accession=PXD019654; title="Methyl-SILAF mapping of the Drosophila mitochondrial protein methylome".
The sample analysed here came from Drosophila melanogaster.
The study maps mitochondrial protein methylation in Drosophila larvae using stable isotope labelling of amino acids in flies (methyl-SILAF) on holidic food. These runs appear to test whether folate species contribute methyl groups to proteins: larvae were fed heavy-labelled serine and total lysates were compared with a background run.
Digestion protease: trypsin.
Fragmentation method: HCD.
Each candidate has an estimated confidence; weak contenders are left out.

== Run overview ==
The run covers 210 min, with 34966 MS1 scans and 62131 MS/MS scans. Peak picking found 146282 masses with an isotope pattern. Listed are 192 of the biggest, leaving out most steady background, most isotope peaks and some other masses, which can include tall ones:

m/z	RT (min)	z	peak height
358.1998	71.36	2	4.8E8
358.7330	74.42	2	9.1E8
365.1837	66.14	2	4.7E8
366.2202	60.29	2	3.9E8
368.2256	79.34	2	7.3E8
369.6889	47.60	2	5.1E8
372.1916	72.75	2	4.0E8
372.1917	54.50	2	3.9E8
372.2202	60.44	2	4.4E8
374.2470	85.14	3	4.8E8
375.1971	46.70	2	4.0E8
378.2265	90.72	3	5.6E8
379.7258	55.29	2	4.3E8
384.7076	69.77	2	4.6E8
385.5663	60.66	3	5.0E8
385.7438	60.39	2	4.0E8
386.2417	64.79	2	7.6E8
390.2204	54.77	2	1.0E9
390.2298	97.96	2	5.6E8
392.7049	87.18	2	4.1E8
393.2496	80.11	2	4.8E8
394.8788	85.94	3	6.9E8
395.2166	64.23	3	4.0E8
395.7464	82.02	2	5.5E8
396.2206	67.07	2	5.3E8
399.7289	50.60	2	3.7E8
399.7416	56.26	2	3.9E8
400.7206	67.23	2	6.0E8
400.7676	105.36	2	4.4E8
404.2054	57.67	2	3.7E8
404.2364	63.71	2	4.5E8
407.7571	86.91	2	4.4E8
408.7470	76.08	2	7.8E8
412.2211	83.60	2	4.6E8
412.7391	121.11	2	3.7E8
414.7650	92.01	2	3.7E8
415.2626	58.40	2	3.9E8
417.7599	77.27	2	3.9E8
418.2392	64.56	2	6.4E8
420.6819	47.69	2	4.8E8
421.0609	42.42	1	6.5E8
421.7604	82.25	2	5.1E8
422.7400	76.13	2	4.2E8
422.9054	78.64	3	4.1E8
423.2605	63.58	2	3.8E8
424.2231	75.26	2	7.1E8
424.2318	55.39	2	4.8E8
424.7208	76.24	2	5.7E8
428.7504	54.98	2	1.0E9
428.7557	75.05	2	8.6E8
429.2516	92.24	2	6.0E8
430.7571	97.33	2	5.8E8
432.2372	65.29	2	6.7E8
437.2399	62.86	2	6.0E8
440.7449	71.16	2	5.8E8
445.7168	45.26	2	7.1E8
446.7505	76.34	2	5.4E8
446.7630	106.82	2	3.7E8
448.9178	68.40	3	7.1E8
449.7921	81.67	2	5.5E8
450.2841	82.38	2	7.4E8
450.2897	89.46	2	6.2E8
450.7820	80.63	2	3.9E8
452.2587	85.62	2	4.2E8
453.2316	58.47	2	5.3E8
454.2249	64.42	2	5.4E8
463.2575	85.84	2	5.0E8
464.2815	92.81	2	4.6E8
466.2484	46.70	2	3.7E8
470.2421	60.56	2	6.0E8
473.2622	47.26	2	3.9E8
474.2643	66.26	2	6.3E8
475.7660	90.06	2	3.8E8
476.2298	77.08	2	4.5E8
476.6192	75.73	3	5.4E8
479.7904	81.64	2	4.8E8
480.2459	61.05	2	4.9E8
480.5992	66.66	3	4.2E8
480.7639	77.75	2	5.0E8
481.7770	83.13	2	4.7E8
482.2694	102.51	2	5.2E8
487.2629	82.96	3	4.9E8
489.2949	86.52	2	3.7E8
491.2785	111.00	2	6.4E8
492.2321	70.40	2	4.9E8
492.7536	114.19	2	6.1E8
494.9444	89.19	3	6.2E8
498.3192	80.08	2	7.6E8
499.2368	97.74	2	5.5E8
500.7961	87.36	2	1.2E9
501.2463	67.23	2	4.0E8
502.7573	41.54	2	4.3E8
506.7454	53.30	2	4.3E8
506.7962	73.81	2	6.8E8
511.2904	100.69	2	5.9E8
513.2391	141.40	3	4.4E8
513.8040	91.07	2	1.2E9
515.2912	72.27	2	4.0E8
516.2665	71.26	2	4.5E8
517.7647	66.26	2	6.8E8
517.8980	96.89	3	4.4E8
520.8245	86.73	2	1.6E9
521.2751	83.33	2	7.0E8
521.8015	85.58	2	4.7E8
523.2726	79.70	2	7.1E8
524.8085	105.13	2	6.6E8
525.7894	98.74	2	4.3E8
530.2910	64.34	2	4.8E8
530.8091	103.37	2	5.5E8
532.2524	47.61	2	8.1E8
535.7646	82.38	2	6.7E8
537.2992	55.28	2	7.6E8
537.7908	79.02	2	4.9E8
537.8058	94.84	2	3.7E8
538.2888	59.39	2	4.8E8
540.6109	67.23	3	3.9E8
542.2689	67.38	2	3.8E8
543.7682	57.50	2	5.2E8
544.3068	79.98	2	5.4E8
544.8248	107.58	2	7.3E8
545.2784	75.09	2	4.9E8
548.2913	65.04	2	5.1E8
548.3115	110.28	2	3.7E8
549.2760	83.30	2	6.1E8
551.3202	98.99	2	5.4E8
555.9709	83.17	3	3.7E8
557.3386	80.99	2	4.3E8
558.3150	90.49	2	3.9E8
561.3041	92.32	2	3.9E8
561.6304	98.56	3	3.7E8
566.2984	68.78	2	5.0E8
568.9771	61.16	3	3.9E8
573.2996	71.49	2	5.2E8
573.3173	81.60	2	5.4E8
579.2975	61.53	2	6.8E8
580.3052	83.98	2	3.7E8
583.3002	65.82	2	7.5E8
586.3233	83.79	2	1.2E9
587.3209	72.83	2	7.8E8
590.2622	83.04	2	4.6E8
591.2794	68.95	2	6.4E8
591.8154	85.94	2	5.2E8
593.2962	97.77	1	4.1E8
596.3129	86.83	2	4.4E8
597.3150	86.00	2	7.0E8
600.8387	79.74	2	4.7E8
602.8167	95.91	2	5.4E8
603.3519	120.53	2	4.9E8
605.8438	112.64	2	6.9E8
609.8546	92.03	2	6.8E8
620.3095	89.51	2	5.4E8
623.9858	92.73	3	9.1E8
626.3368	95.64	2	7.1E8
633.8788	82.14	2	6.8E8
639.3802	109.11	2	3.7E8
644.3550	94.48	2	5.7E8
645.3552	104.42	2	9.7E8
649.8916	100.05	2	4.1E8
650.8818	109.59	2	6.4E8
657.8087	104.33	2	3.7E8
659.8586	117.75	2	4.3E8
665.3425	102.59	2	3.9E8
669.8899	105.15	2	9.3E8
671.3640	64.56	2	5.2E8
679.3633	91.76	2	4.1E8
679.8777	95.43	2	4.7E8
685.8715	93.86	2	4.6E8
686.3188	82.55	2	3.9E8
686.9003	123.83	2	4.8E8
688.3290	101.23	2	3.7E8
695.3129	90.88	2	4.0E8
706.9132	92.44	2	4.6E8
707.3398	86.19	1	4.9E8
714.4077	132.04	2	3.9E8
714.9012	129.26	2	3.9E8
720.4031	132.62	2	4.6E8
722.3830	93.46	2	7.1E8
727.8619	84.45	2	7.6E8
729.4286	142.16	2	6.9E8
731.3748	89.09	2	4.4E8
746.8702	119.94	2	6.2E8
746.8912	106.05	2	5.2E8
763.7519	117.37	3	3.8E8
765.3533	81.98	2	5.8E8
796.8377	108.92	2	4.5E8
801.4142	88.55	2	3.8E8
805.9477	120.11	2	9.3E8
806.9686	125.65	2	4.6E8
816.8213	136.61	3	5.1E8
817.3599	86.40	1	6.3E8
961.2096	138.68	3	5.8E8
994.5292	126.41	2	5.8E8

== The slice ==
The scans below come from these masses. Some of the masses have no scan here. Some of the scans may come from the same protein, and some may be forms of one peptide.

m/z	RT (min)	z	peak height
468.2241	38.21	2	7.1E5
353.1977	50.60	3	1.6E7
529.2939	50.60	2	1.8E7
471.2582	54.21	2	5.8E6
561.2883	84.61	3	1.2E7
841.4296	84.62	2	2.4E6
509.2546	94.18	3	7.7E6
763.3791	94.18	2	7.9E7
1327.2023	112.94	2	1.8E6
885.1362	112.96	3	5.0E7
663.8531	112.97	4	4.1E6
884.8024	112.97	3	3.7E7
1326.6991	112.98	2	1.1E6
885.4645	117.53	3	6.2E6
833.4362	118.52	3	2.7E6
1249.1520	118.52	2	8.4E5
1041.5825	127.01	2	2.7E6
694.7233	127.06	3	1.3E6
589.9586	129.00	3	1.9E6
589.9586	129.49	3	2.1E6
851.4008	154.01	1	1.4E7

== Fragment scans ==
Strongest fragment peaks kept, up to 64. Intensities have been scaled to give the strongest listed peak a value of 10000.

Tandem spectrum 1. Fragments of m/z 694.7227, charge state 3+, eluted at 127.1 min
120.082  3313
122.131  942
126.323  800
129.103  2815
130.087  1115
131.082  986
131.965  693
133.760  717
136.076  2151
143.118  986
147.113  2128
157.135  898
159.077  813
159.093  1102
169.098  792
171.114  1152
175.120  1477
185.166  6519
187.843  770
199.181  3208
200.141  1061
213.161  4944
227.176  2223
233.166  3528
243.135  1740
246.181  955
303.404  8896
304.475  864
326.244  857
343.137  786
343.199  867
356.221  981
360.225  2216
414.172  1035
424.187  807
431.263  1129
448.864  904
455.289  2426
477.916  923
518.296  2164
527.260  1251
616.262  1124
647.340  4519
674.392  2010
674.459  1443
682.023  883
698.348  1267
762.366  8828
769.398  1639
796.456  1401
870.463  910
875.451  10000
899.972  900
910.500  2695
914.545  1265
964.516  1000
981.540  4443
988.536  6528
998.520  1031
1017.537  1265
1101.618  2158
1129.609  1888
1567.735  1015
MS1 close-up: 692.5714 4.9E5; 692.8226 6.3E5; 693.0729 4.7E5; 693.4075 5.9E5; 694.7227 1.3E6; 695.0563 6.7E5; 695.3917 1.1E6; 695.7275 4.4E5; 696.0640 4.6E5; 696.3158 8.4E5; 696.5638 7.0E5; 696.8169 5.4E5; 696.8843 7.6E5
Putative peptide: VILELGGNNALIIDESANVK
Estimated probability: 0.99
Fragment matches:
- 129.103: y1-H2O
- 130.087: y1-NH3
- 131.082: int. SA-CO
- 143.118: int. LG-CO
- 147.113: y1
- 159.077: int. SA
- 171.114: int. LG
- 185.166: a2
- 199.181: int. IL-CO
- 213.161: b2
- 227.176: int. IL
- 243.135: int. LE
- 246.181: y2
- 326.244: b3
- 343.137: int. GGNN
- 343.199: y3-NH3
- 356.221: int. ILE
- 360.225: y3
- 431.263: y4
- 455.289: b4
- 518.296: y5
- 647.340: y6
- 762.366: y7
- 796.456: b8
- 875.451: y8
- 910.500: b9
- 964.516: b10-NH3
- 981.540: b10
- 988.536: y9
- 1101.618: y10

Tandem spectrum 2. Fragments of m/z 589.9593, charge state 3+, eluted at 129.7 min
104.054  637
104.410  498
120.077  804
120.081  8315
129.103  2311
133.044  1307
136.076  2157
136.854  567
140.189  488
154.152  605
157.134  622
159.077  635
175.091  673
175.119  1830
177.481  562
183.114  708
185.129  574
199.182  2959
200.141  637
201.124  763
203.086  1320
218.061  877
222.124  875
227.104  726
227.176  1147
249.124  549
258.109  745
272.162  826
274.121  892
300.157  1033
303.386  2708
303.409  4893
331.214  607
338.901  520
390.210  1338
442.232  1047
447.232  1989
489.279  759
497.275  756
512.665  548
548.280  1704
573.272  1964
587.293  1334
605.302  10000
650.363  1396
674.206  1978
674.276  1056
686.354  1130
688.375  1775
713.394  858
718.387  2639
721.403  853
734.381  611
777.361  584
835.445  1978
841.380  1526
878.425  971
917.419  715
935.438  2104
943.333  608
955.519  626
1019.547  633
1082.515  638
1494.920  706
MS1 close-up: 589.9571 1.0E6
Putative peptide: MALDAALFGC(cam)IGTSGQR
Estimated probability: 0.99
Fragment matches:
- 104.054: imm(M)
- 120.081: imm(F)
- 133.044: imm(C(cam))
- 157.134: int. AL-CO
- 159.077: int. GT
- 175.091: a2
- 175.119: y1
- 185.129: int. AL
- 203.086: b2
- 218.061: int. GC(cam)
- 258.109: int. DAA
- 272.162: int. IGT
- 274.121: int. C(cam)I
- 300.157: int. ALD
- 447.232: y4
- 548.280: y5
- 573.272: b6
- 587.293: y6-H2O
- 605.302: y6
- 686.354: b7
- 718.387: y7
- 878.425: y8
- 935.438: y9
- 1082.515: y10

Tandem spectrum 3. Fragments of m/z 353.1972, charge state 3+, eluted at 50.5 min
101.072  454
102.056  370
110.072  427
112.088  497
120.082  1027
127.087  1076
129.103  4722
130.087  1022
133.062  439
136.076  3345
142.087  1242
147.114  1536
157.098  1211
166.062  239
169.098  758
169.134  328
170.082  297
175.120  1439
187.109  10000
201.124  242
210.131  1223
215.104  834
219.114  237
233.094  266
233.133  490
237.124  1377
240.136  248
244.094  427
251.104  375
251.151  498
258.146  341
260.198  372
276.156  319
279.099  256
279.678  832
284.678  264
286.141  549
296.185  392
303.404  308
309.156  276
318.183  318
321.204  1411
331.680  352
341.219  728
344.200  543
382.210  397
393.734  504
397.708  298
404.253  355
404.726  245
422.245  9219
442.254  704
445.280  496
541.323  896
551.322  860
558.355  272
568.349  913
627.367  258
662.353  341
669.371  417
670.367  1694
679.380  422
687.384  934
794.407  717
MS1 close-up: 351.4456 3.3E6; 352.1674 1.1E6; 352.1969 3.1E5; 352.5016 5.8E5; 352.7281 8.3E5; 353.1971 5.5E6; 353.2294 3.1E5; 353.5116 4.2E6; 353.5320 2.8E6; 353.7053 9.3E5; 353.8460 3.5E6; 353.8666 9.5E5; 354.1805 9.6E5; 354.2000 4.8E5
Putative peptide: DVGVEVQRR
Estimated probability: 0.99
Fragment matches:
- 101.072: imm(Q)
- 102.056: imm(E)
- 112.088: imm(R-NH3)
- 129.103: int. VG-CO
- 157.098: int. VG
- 175.120: y1
- 187.109: a2
- 215.104: b2
- 279.678: y4(2+)
- 286.141: int. GVE
- 344.200: y5(2+)
- 393.734: y6(2+)
- 422.245: y7(2+)
- 442.254: y3-NH3
- 541.323: y4-NH3
- 558.355: y4
- 670.367: y5-NH3
Probably mixed in: TYDQFKEK, 3+, precursor 353.51. Ions: y1 147.114, y2 276.156, y3 404.253, y4 551.322, y5 679.380, y6 794.407

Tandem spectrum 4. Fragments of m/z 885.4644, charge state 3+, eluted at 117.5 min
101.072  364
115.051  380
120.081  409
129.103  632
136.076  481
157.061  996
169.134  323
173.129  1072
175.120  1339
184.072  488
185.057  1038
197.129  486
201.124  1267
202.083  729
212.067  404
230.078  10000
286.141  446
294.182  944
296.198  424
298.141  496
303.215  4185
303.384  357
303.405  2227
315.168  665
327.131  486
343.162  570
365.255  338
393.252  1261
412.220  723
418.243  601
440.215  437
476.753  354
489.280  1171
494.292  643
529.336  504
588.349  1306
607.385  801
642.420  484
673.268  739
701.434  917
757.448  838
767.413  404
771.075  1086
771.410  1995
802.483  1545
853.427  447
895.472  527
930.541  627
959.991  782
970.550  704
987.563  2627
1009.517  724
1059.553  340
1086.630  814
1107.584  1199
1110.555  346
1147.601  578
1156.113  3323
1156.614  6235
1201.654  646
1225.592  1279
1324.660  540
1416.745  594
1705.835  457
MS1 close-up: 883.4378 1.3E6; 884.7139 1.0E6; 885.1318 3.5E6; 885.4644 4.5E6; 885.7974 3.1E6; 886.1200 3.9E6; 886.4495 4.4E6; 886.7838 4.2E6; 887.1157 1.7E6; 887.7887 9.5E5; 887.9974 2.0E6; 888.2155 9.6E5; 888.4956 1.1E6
Putative peptide: NN(deam)LPPVVTLC(cam)QGGTDVGQTLVADKR as its M+1 isotope
Estimated probability: 0.50
Other contenders: N(deam)NLPPVVTLC(cam)QGGTDVGQTLVADKR as its M+1 isotope, 0.40
Fragment matches (first sequence):
- 101.072: imm(Q)
- 115.051: int. GG
- 169.134: int. PV-CO
- 173.129: int. VT-CO
- 175.120: y1
- 197.129: int. PV
- 201.124: int. VT
- 202.083: a2
- 212.067: b2-H2O
- 230.078: b2
- 286.141: int. VAD
- 294.182: int. PPV
- 296.198: int. PVV
- 303.215: y2
- 315.168: a3
- 343.162: b3
- 393.252: int. PPVV
- 412.220: a4
- 418.243: y3
- 440.215: b4
- 489.280: y4
- 588.349: y5
- 607.385: int. PPVVTL
- 701.434: y6
- 771.075: y22(3+)
- 771.410: y22(3+) M+1
- 802.483: y7
- 930.541: y8
- 959.991: y18(2+)
- 987.563: y9
- 1009.517: y19(2+)
- 1086.630: y10
- 1107.584: y21(2+)
- 1147.601: y22-NH3(2+)
- 1156.113: y22(2+)
- 1156.614: y22(2+) M+1
- 1201.654: y11
- 1416.745: y14
- 1705.835: b17-H2O

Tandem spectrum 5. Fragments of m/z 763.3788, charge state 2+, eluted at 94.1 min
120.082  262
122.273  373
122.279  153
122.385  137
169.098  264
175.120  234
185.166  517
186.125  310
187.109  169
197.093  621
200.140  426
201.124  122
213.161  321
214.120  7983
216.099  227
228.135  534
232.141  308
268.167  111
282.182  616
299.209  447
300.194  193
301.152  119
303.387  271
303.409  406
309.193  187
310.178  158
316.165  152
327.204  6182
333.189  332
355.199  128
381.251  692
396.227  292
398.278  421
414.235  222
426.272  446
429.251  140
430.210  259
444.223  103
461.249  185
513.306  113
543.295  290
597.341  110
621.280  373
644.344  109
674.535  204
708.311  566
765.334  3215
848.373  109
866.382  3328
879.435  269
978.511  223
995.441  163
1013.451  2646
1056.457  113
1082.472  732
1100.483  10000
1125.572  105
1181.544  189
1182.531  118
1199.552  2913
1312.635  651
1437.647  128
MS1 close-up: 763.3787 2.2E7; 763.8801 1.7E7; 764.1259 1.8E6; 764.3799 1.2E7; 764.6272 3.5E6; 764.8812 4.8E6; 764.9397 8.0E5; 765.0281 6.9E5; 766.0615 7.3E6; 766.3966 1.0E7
Putative peptide: VNLVSFTGSC(cam)QTGR
Estimated probability: 0.99
Fragment matches:
- 120.082: imm(F)
- 169.098: int. VS-H2O
- 175.120: y1
- 185.166: int. LV-CO
- 186.125: a2
- 187.109: int. VS
- 197.093: b2-NH3
- 200.140: int. NL-CO
- 213.161: int. LV
- 214.120: b2
- 228.135: int. NL
- 232.141: y2
- 282.182: int. LVS-H2O
- 299.209: a3
- 300.194: int. LVS
- 309.193: b3-H2O
- 310.178: b3-NH3
- 316.165: y3-NH3
- 327.204: b3
- 333.189: y3
- 398.278: a4
- 414.235: int. NLVS
- 426.272: b4
- 444.223: y4-NH3
- 461.249: y4
- 513.306: b5
- 621.280: y5
- 708.311: y6
- 765.334: y7
- 848.373: y8-H2O
- 866.382: y8
- 995.441: y9-H2O
- 1013.451: y9
- 1082.472: y10-H2O
- 1100.483: y10
- 1181.544: y11-H2O
- 1182.531: y11-NH3
- 1199.552: y11
- 1312.635: y12

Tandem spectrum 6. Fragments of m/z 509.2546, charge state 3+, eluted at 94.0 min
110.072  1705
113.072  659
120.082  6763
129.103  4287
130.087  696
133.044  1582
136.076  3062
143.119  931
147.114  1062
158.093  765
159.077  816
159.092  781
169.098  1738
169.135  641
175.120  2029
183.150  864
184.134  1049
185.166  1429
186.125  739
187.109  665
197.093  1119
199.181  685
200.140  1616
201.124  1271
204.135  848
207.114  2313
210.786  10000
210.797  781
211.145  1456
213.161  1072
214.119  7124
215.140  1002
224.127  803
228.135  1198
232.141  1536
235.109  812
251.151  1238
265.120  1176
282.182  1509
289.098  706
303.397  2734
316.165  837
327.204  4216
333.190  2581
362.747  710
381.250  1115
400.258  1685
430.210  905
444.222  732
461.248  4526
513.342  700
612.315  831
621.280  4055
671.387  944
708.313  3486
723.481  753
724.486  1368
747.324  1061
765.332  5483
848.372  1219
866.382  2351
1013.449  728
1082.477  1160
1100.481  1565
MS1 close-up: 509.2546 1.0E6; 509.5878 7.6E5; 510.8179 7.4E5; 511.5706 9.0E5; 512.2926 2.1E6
The same neutral mass as scan 5, in a different charge state and at about the same time. Shared peaks include scan 5's y3, y4, y5, y6, y7, y8, y9 and y10.
Putative peptide: VNLVSFTGSC(cam)QTGR
Estimated probability: 0.99
Fragment matches:
- 120.082: imm(F)
- 133.044: imm(C(cam))
- 158.093: y1-NH3
- 159.077: int. TG
- 169.098: int. VS-H2O
- 175.120: y1
- 185.166: int. LV-CO
- 186.125: a2
- 187.109: int. VS
- 197.093: b2-NH3
- 200.140: int. NL-CO
- 207.114: int. SF-CO
- 213.161: int. LV
- 214.119: b2
- 228.135: int. NL
- 232.141: y2
- 235.109: int. SF
- 289.098: int. C(cam)Q
- 316.165: y3-NH3
- 327.204: b3
- 333.190: y3
- 444.222: y4-NH3
- 461.248: y4
- 621.280: y5
- 708.313: y6
- 747.324: y7-H2O
- 765.332: y7
- 848.372: y8-H2O
- 866.382: y8
- 1013.449: y9
- 1082.477: y10-H2O
- 1100.481: y10

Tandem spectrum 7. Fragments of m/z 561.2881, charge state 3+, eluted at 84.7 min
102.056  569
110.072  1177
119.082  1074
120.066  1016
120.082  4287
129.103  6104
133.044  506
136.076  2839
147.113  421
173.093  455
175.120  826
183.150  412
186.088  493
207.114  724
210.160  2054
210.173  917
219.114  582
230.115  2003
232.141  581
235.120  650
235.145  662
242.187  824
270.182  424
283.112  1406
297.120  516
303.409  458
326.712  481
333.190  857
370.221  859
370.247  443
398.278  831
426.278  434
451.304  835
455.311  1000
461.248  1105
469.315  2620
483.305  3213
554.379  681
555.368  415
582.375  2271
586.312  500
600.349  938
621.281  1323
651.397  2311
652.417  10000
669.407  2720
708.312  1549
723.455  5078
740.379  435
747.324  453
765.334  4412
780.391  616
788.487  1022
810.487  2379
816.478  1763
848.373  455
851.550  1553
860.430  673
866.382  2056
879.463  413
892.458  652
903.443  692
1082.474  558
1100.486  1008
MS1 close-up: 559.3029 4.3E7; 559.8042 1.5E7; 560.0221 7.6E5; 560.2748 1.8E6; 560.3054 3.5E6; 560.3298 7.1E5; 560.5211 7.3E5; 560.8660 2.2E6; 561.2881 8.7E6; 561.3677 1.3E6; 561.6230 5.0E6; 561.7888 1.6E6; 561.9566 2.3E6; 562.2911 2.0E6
Against scan 5, the neutral mass is about 156.10 Da heavier. The peaks in common include that scan's y2, y3, y4, y5, y6, y7, y8 and y10. Moved by the same mass: scan 5's b2 to 370.221 (b3 here), b3 to 483.305 (b4 here), b4 to 582.375 (b5 here), b5 to 669.407 (b6 here).
Putative peptide: RVNLVSFTGSC(cam)QTGR
Estimated probability: 0.99
Fragment matches:
- 120.082: imm(F)
- 133.044: imm(C(cam))
- 175.120: y1
- 232.141: y2
- 333.190: y3
- 370.221: b3
- 455.311: a4
- 461.248: y4
- 483.305: b4
- 554.379: a5
- 582.375: b5
- 621.281: y5
- 651.397: b6-H2O
- 669.407: b6
- 708.312: y6
- 747.324: y7-H2O
- 765.334: y7
- 816.478: b7
- 848.373: y8-H2O
- 866.382: y8
- 1082.474: y10-H2O
- 1100.486: y10
Probably mixed in: VGIKAPGIIPR, 2+, precursor 560.87. Ions: b3 270.182, b4 398.278, b5 469.315, y5 555.368, y6 652.417, y7 723.455, y8 851.550

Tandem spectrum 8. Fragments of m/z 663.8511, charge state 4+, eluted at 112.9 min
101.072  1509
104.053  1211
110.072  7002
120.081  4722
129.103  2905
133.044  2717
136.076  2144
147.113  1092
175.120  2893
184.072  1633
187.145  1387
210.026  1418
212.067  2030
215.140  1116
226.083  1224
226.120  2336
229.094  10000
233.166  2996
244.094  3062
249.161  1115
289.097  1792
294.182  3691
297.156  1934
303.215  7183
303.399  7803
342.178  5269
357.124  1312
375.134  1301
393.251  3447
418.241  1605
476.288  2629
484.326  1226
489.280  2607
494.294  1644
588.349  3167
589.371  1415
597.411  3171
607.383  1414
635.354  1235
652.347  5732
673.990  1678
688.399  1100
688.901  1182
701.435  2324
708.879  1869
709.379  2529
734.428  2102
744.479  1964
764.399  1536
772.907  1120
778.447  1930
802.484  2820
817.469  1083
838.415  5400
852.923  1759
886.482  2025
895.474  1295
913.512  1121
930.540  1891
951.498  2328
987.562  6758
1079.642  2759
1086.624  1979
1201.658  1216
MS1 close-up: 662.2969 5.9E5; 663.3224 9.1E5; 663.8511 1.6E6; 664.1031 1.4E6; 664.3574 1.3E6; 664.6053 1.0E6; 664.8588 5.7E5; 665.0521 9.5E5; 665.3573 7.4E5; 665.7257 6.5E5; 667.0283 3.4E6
Putative peptide: NNLPPVVTLC(cam)QGGTDVGQTLVADKR
Estimated probability: 0.99
Fragment matches:
- 101.072: imm(Q)
- 133.044: imm(C(cam))
- 175.120: y1
- 212.067: b2-NH3
- 229.094: b2
- 294.182: int. PPV
- 303.215: y2
- 342.178: b3
- 393.251: int. PPVV
- 418.241: y3
- 489.280: y4
- 588.349: y5
- 607.383: int. PPVVTL
- 635.354: b6
- 701.435: y6
- 708.879: y14(2+)
- 709.379: y14(2+) M+1
- 734.428: b7
- 764.399: y15-NH3(2+)
- 772.907: y15(2+)
- 802.484: y7
- 852.923: y16(2+)
- 913.512: y8-NH3
- 930.540: y8
- 987.562: y9
- 1086.624: y10
- 1201.658: y11

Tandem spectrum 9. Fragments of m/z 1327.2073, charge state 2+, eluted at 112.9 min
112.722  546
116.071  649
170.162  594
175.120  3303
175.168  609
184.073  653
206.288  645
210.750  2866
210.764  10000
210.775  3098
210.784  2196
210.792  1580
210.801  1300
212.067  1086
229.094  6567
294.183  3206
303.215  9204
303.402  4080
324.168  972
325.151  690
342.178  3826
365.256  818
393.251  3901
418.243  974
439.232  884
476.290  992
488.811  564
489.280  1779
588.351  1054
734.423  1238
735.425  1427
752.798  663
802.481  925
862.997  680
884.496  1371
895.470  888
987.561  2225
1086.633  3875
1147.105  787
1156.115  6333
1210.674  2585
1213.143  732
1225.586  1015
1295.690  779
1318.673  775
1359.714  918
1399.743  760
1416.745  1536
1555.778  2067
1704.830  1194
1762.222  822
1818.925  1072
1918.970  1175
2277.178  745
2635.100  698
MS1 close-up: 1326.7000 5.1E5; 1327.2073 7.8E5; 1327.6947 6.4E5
Putative peptide: NNLPPVVTLC(cam)QGGTDVGQTLVADKR as its M+1 isotope
Estimated probability: 0.99
Fragment matches:
- 175.120: y1
- 212.067: b2-NH3
- 229.094: b2
- 294.183: int. PPV
- 303.215: y2
- 324.168: b3-H2O
- 325.151: b3-NH3
- 342.178: b3
- 393.251: int. PPVV
- 418.243: y3
- 439.232: b4
- 489.280: y4
- 588.351: y5
- 734.423: b7
- 735.425: b7 M+1
- 802.481: y7
- 987.561: y9
- 1086.633: y10
- 1147.105: y22-H2O(2+)
- 1156.115: y22(2+)
- 1416.745: y14
- 1704.830: y16
- 1918.970: y18

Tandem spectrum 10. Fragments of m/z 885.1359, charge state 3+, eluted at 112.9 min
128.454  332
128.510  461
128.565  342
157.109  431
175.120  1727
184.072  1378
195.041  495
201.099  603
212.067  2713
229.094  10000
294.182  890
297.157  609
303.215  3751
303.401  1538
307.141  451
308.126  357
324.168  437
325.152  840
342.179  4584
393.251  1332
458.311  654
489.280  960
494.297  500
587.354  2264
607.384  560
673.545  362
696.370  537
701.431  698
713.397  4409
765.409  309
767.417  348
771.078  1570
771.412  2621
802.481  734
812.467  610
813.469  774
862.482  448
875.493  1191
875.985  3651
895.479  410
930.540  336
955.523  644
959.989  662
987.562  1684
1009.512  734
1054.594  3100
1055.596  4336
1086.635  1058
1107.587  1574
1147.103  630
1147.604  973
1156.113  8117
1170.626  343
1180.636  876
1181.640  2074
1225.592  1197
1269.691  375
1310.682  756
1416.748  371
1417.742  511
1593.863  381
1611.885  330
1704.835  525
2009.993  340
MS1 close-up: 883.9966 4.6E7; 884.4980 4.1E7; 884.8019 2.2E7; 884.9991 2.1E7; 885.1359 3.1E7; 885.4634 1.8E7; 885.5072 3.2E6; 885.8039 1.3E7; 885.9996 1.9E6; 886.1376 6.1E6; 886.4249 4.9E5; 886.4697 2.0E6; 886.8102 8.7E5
Putative peptide: NNLPPVVTLC(cam)QGGTDVGQTLVADKR as its M+1 isotope
Estimated probability: 0.99
Fragment matches:
- 157.109: y1-H2O
- 175.120: y1
- 201.099: a2
- 212.067: b2-NH3
- 229.094: b2
- 294.182: int. PPV
- 303.215: y2
- 324.168: b3-H2O
- 325.152: b3-NH3
- 342.179: b3
- 393.251: int. PPVV
- 489.280: y4
- 494.297: int. PPVVT
- 607.384: int. PPVVTL
- 701.431: y6
- 771.078: y22(3+)
- 771.412: y22(3+) M+1
- 802.481: y7
- 930.540: y8
- 959.989: y18(2+)
- 987.562: y9
- 1086.635: y10
- 1107.587: y21(2+)
- 1147.103: y22-H2O(2+)
- 1147.604: y22-NH3(2+)
- 1156.113: y22(2+)
- 1416.748: y14
- 1417.742: y14 M+1
- 1704.835: y16

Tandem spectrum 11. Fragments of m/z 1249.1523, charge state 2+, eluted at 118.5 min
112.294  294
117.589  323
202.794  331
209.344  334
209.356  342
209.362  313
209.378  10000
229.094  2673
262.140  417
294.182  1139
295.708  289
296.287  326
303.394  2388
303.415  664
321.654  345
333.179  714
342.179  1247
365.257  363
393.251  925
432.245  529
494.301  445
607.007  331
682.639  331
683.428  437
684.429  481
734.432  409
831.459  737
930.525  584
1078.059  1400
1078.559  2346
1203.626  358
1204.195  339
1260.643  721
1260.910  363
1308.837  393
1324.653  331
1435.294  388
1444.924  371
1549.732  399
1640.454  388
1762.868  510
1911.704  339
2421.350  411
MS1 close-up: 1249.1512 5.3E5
Putative peptide: NNLPPVVTLC(cam)QGGTDVGQTLVADK as its M+1 isotope
Estimated probability: 0.90
Fragment matches:
- 229.094: b2
- 262.140: y2
- 294.182: int. PPV
- 333.179: y3
- 342.179: b3
- 393.251: int. PPVV
- 432.245: y4
- 494.301: int. PPVVT
- 734.432: b7
- 831.459: y8
- 930.525: y9
- 1078.059: y21(2+)
- 1078.559: y21(2+) M+1
- 1203.626: y12
- 1260.643: y13
- 1549.732: b15-NH3
- 1762.868: y17

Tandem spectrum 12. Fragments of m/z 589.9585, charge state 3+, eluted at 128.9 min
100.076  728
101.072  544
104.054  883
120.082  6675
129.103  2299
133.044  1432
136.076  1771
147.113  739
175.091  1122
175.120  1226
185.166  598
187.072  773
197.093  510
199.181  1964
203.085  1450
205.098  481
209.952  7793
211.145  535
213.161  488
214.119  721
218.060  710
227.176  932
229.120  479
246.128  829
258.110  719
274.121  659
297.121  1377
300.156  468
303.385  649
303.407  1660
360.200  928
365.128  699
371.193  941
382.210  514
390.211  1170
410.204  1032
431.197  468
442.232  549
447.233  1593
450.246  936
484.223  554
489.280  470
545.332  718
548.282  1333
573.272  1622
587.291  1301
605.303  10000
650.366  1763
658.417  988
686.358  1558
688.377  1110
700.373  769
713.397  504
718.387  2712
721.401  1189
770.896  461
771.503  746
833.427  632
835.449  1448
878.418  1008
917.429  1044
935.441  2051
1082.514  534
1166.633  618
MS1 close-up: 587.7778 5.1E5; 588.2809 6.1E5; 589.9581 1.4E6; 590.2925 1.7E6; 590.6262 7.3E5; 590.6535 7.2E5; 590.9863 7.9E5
Same precursor as scan 2. Recurring here: that scan's y1, y4, y5, y6, y7, y8, y9 and y10.
Putative peptide: MALDAALFGC(cam)IGTSGQR
Estimated probability: 0.99
Fragment matches:
- 101.072: imm(Q)
- 104.054: imm(M)
- 120.082: imm(F)
- 133.044: imm(C(cam))
- 175.091: a2
- 175.120: y1
- 187.072: int. DA
- 203.085: b2
- 205.098: int. FG
- 218.060: int. GC(cam)
- 229.120: int. LD
- 246.128: int. C(cam)I-CO
- 258.110: int. DAA
- 274.121: int. C(cam)I
- 300.156: int. ALD
- 360.200: y3
- 365.128: int. FGC(cam)
- 371.193: int. ALDA
- 431.197: b4
- 447.233: y4
- 484.223: b5-H2O
- 548.282: y5
- 573.272: b6
- 587.291: y6-H2O
- 605.303: y6
- 686.358: b7
- 700.373: y7-H2O
- 718.387: y7
- 833.427: b8
- 878.418: y8
- 917.429: y9-H2O
- 935.441: y9
- 1082.514: y10

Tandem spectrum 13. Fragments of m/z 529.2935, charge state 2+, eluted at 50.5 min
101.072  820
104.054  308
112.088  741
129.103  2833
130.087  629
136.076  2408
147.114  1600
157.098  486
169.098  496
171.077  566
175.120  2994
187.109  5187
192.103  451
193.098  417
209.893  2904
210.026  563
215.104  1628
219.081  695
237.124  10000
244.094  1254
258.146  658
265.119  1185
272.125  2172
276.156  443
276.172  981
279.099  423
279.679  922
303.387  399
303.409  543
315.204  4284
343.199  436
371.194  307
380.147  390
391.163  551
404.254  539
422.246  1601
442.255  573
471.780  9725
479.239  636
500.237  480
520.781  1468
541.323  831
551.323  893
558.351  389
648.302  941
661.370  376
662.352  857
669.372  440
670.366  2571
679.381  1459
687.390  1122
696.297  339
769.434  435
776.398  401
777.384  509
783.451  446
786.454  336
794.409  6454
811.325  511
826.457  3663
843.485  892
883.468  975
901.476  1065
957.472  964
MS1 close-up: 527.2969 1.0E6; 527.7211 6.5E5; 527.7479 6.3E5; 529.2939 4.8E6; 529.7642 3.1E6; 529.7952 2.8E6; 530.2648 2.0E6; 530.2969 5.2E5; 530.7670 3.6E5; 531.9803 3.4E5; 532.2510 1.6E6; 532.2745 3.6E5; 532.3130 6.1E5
Same neutral mass as scan 3, at another charge and at about the same time. Recurring here: that scan's b2, y1, y4, y4(2+) and y7(2+).
Putative peptide: DVGVEVQRR
Estimated probability: 0.99
Fragment matches:
- 101.072: imm(Q)
- 112.088: imm(R-NH3)
- 129.103: int. VG-CO
- 157.098: int. VG
- 175.120: y1
- 187.109: a2
- 215.104: b2
- 272.125: b3
- 279.679: y4(2+)
- 343.199: a4
- 371.194: b4
- 422.246: y7(2+)
- 442.255: y3-NH3
- 471.780: y8(2+)
- 500.237: b5
- 520.781: precursor-NH3(2+)
- 541.323: y4-NH3
- 558.351: y4
- 670.366: y5-NH3
- 687.390: y5
- 769.434: y6-NH3
- 826.457: y7-NH3
- 843.485: y7
- 883.468: b8
Probably mixed in: TYDQFKEK, 2+, precursor 529.76. Ions: y1 147.114, b2 265.119, y2 276.156, b3 380.147, y3 404.254, y4 551.323, y5 679.381, y6 794.409, y7 957.472

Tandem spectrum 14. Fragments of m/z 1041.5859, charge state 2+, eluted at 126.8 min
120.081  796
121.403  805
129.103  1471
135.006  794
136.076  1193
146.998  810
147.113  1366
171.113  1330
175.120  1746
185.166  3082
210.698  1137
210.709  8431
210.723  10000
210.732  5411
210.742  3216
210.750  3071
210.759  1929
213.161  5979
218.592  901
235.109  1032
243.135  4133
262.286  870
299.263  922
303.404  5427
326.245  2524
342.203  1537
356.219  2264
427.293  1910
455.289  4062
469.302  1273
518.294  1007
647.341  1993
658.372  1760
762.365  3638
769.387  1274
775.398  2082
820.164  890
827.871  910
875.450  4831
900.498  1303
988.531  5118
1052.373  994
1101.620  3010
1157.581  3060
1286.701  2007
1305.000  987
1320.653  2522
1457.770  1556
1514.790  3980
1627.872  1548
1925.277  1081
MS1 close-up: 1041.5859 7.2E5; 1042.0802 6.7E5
The same neutral mass as scan 1, at another charge and at about the same time. The peaks in common include scan 1's b4, y1, y5, y6, y7, y8, y9 and y10.
Putative peptide: VILELGGNNALIIDESANVK
Estimated probability: 0.99
Fragment matches:
- 129.103: y1-H2O
- 147.113: y1
- 185.166: a2
- 213.161: b2
- 326.245: b3
- 342.203: int. IID
- 356.219: int. ILE
- 427.293: a4
- 455.289: b4
- 469.302: int. ILEL
- 518.294: y5
- 647.341: y6
- 762.365: y7
- 875.450: y8
- 988.531: y9
- 1101.620: y10
- 1286.701: y12
- 1457.770: y14
- 1514.790: y15
- 1627.872: y16

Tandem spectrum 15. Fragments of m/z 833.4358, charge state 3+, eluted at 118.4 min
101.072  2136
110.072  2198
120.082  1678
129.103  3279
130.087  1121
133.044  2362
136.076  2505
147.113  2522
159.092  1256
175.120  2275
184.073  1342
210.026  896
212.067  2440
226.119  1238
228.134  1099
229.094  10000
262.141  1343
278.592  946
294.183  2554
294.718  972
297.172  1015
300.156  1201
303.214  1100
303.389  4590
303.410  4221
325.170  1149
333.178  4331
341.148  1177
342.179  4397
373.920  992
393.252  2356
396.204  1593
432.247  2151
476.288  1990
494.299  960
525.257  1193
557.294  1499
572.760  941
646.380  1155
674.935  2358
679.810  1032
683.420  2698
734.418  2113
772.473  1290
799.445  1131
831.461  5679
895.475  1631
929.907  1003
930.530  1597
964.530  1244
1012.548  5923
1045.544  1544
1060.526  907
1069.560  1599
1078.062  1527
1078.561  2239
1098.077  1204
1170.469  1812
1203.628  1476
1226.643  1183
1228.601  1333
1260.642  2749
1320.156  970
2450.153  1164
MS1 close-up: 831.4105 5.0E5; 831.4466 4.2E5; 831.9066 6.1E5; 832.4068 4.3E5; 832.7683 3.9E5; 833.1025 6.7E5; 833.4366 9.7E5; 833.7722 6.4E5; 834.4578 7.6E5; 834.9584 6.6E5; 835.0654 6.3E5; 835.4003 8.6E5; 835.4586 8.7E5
Putative peptide: NNLPPVVTLC(cam)QGGTDVGQTLVADK as its M+2 isotope
Estimated probability: 0.99
Fragment matches:
- 101.072: imm(Q)
- 129.103: y1-H2O
- 130.087: y1-NH3
- 133.044: imm(C(cam))
- 147.113: y1
- 212.067: b2-NH3
- 229.094: b2
- 262.141: y2
- 294.183: int. PPV
- 333.178: y3
- 342.179: b3
- 393.252: int. PPVV
- 432.247: y4
- 494.299: int. PPVVT
- 646.380: y6
- 734.418: b7
- 831.461: y8
- 930.530: y9
- 1078.062: y21(2+)
- 1078.561: y21(2+) M+1
- 1203.628: y12
- 1260.642: y13

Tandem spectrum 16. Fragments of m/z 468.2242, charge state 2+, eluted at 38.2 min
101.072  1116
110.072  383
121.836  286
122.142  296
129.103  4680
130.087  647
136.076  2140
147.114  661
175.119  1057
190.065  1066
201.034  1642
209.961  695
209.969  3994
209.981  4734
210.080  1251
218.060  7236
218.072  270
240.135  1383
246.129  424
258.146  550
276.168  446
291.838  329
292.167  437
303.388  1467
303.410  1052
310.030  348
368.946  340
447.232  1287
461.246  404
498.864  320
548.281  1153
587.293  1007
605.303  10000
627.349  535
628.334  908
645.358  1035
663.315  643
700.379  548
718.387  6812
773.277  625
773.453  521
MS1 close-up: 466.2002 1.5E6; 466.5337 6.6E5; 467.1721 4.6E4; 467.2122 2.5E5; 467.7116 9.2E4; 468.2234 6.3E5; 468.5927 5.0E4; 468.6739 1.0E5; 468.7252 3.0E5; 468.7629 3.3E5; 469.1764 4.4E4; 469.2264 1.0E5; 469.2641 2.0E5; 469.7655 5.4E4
Against scan 12, this peptide measures about 832.42 Da lighter. Shared peaks include scan 12's y1, y4, y5, y6 and y7.
Putative peptide: GC(cam)IGTSGQR
Estimated probability: 0.99
Fragment matches:
- 101.072: imm(Q)
- 175.119: y1
- 190.065: a2
- 218.060: b2
- 447.232: y4
- 548.281: y5
- 587.293: y6-H2O
- 605.303: y6
- 700.379: y7-H2O
- 718.387: y7

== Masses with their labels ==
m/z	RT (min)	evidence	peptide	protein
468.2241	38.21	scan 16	GC(cam)IGTSGQR	Aldh7A1
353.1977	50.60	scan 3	DVGVEVQRR	Aldh7A1
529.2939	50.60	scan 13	DVGVEVQRR	Aldh7A1
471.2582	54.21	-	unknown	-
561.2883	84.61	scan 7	RVNLVSFTGSC(cam)QTGR	Aldh7A1
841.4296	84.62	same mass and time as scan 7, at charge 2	RVNLVSFTGSC(cam)QTGR	Aldh7A1
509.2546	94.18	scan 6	VNLVSFTGSC(cam)QTGR	Aldh7A1
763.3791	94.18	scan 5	VNLVSFTGSC(cam)QTGR	Aldh7A1
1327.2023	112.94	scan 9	NNLPPVVTLC(cam)QGGTDVGQTLVADKR as its M+1 isotope	Aldh7A1
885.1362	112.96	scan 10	NNLPPVVTLC(cam)QGGTDVGQTLVADKR as its M+1 isotope	Aldh7A1
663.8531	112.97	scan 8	NNLPPVVTLC(cam)QGGTDVGQTLVADKR	Aldh7A1
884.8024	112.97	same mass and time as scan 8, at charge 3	NNLPPVVTLC(cam)QGGTDVGQTLVADKR	Aldh7A1
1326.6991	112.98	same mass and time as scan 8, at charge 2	NNLPPVVTLC(cam)QGGTDVGQTLVADKR	Aldh7A1
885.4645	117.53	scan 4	NN(deam)LPPVVTLC(cam)QGGTDVGQTLVADKR as its M+1 isotope (uncertain)	Aldh7A1
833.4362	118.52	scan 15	NNLPPVVTLC(cam)QGGTDVGQTLVADK as its M+2 isotope	Aldh7A1
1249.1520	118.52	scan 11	NNLPPVVTLC(cam)QGGTDVGQTLVADK as its M+1 isotope	Aldh7A1
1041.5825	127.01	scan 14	VILELGGNNALIIDESANVK	Aldh7A1
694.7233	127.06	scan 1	VILELGGNNALIIDESANVK	Aldh7A1
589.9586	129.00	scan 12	MALDAALFGC(cam)IGTSGQR	Aldh7A1
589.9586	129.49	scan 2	MALDAALFGC(cam)IGTSGQR	Aldh7A1
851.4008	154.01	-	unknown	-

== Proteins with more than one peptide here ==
- Scans 1, 2, 3, 4, 5, 6, 7, 8, 9, 10, 11, 12, 13, 14, 15 and 16: 8 peptides of aldehyde dehydrogenase (NAD(+)) (Aldh7A1, Q8SXQ1). These scans cover residues 239-286 and 290-326 of its 540 residues.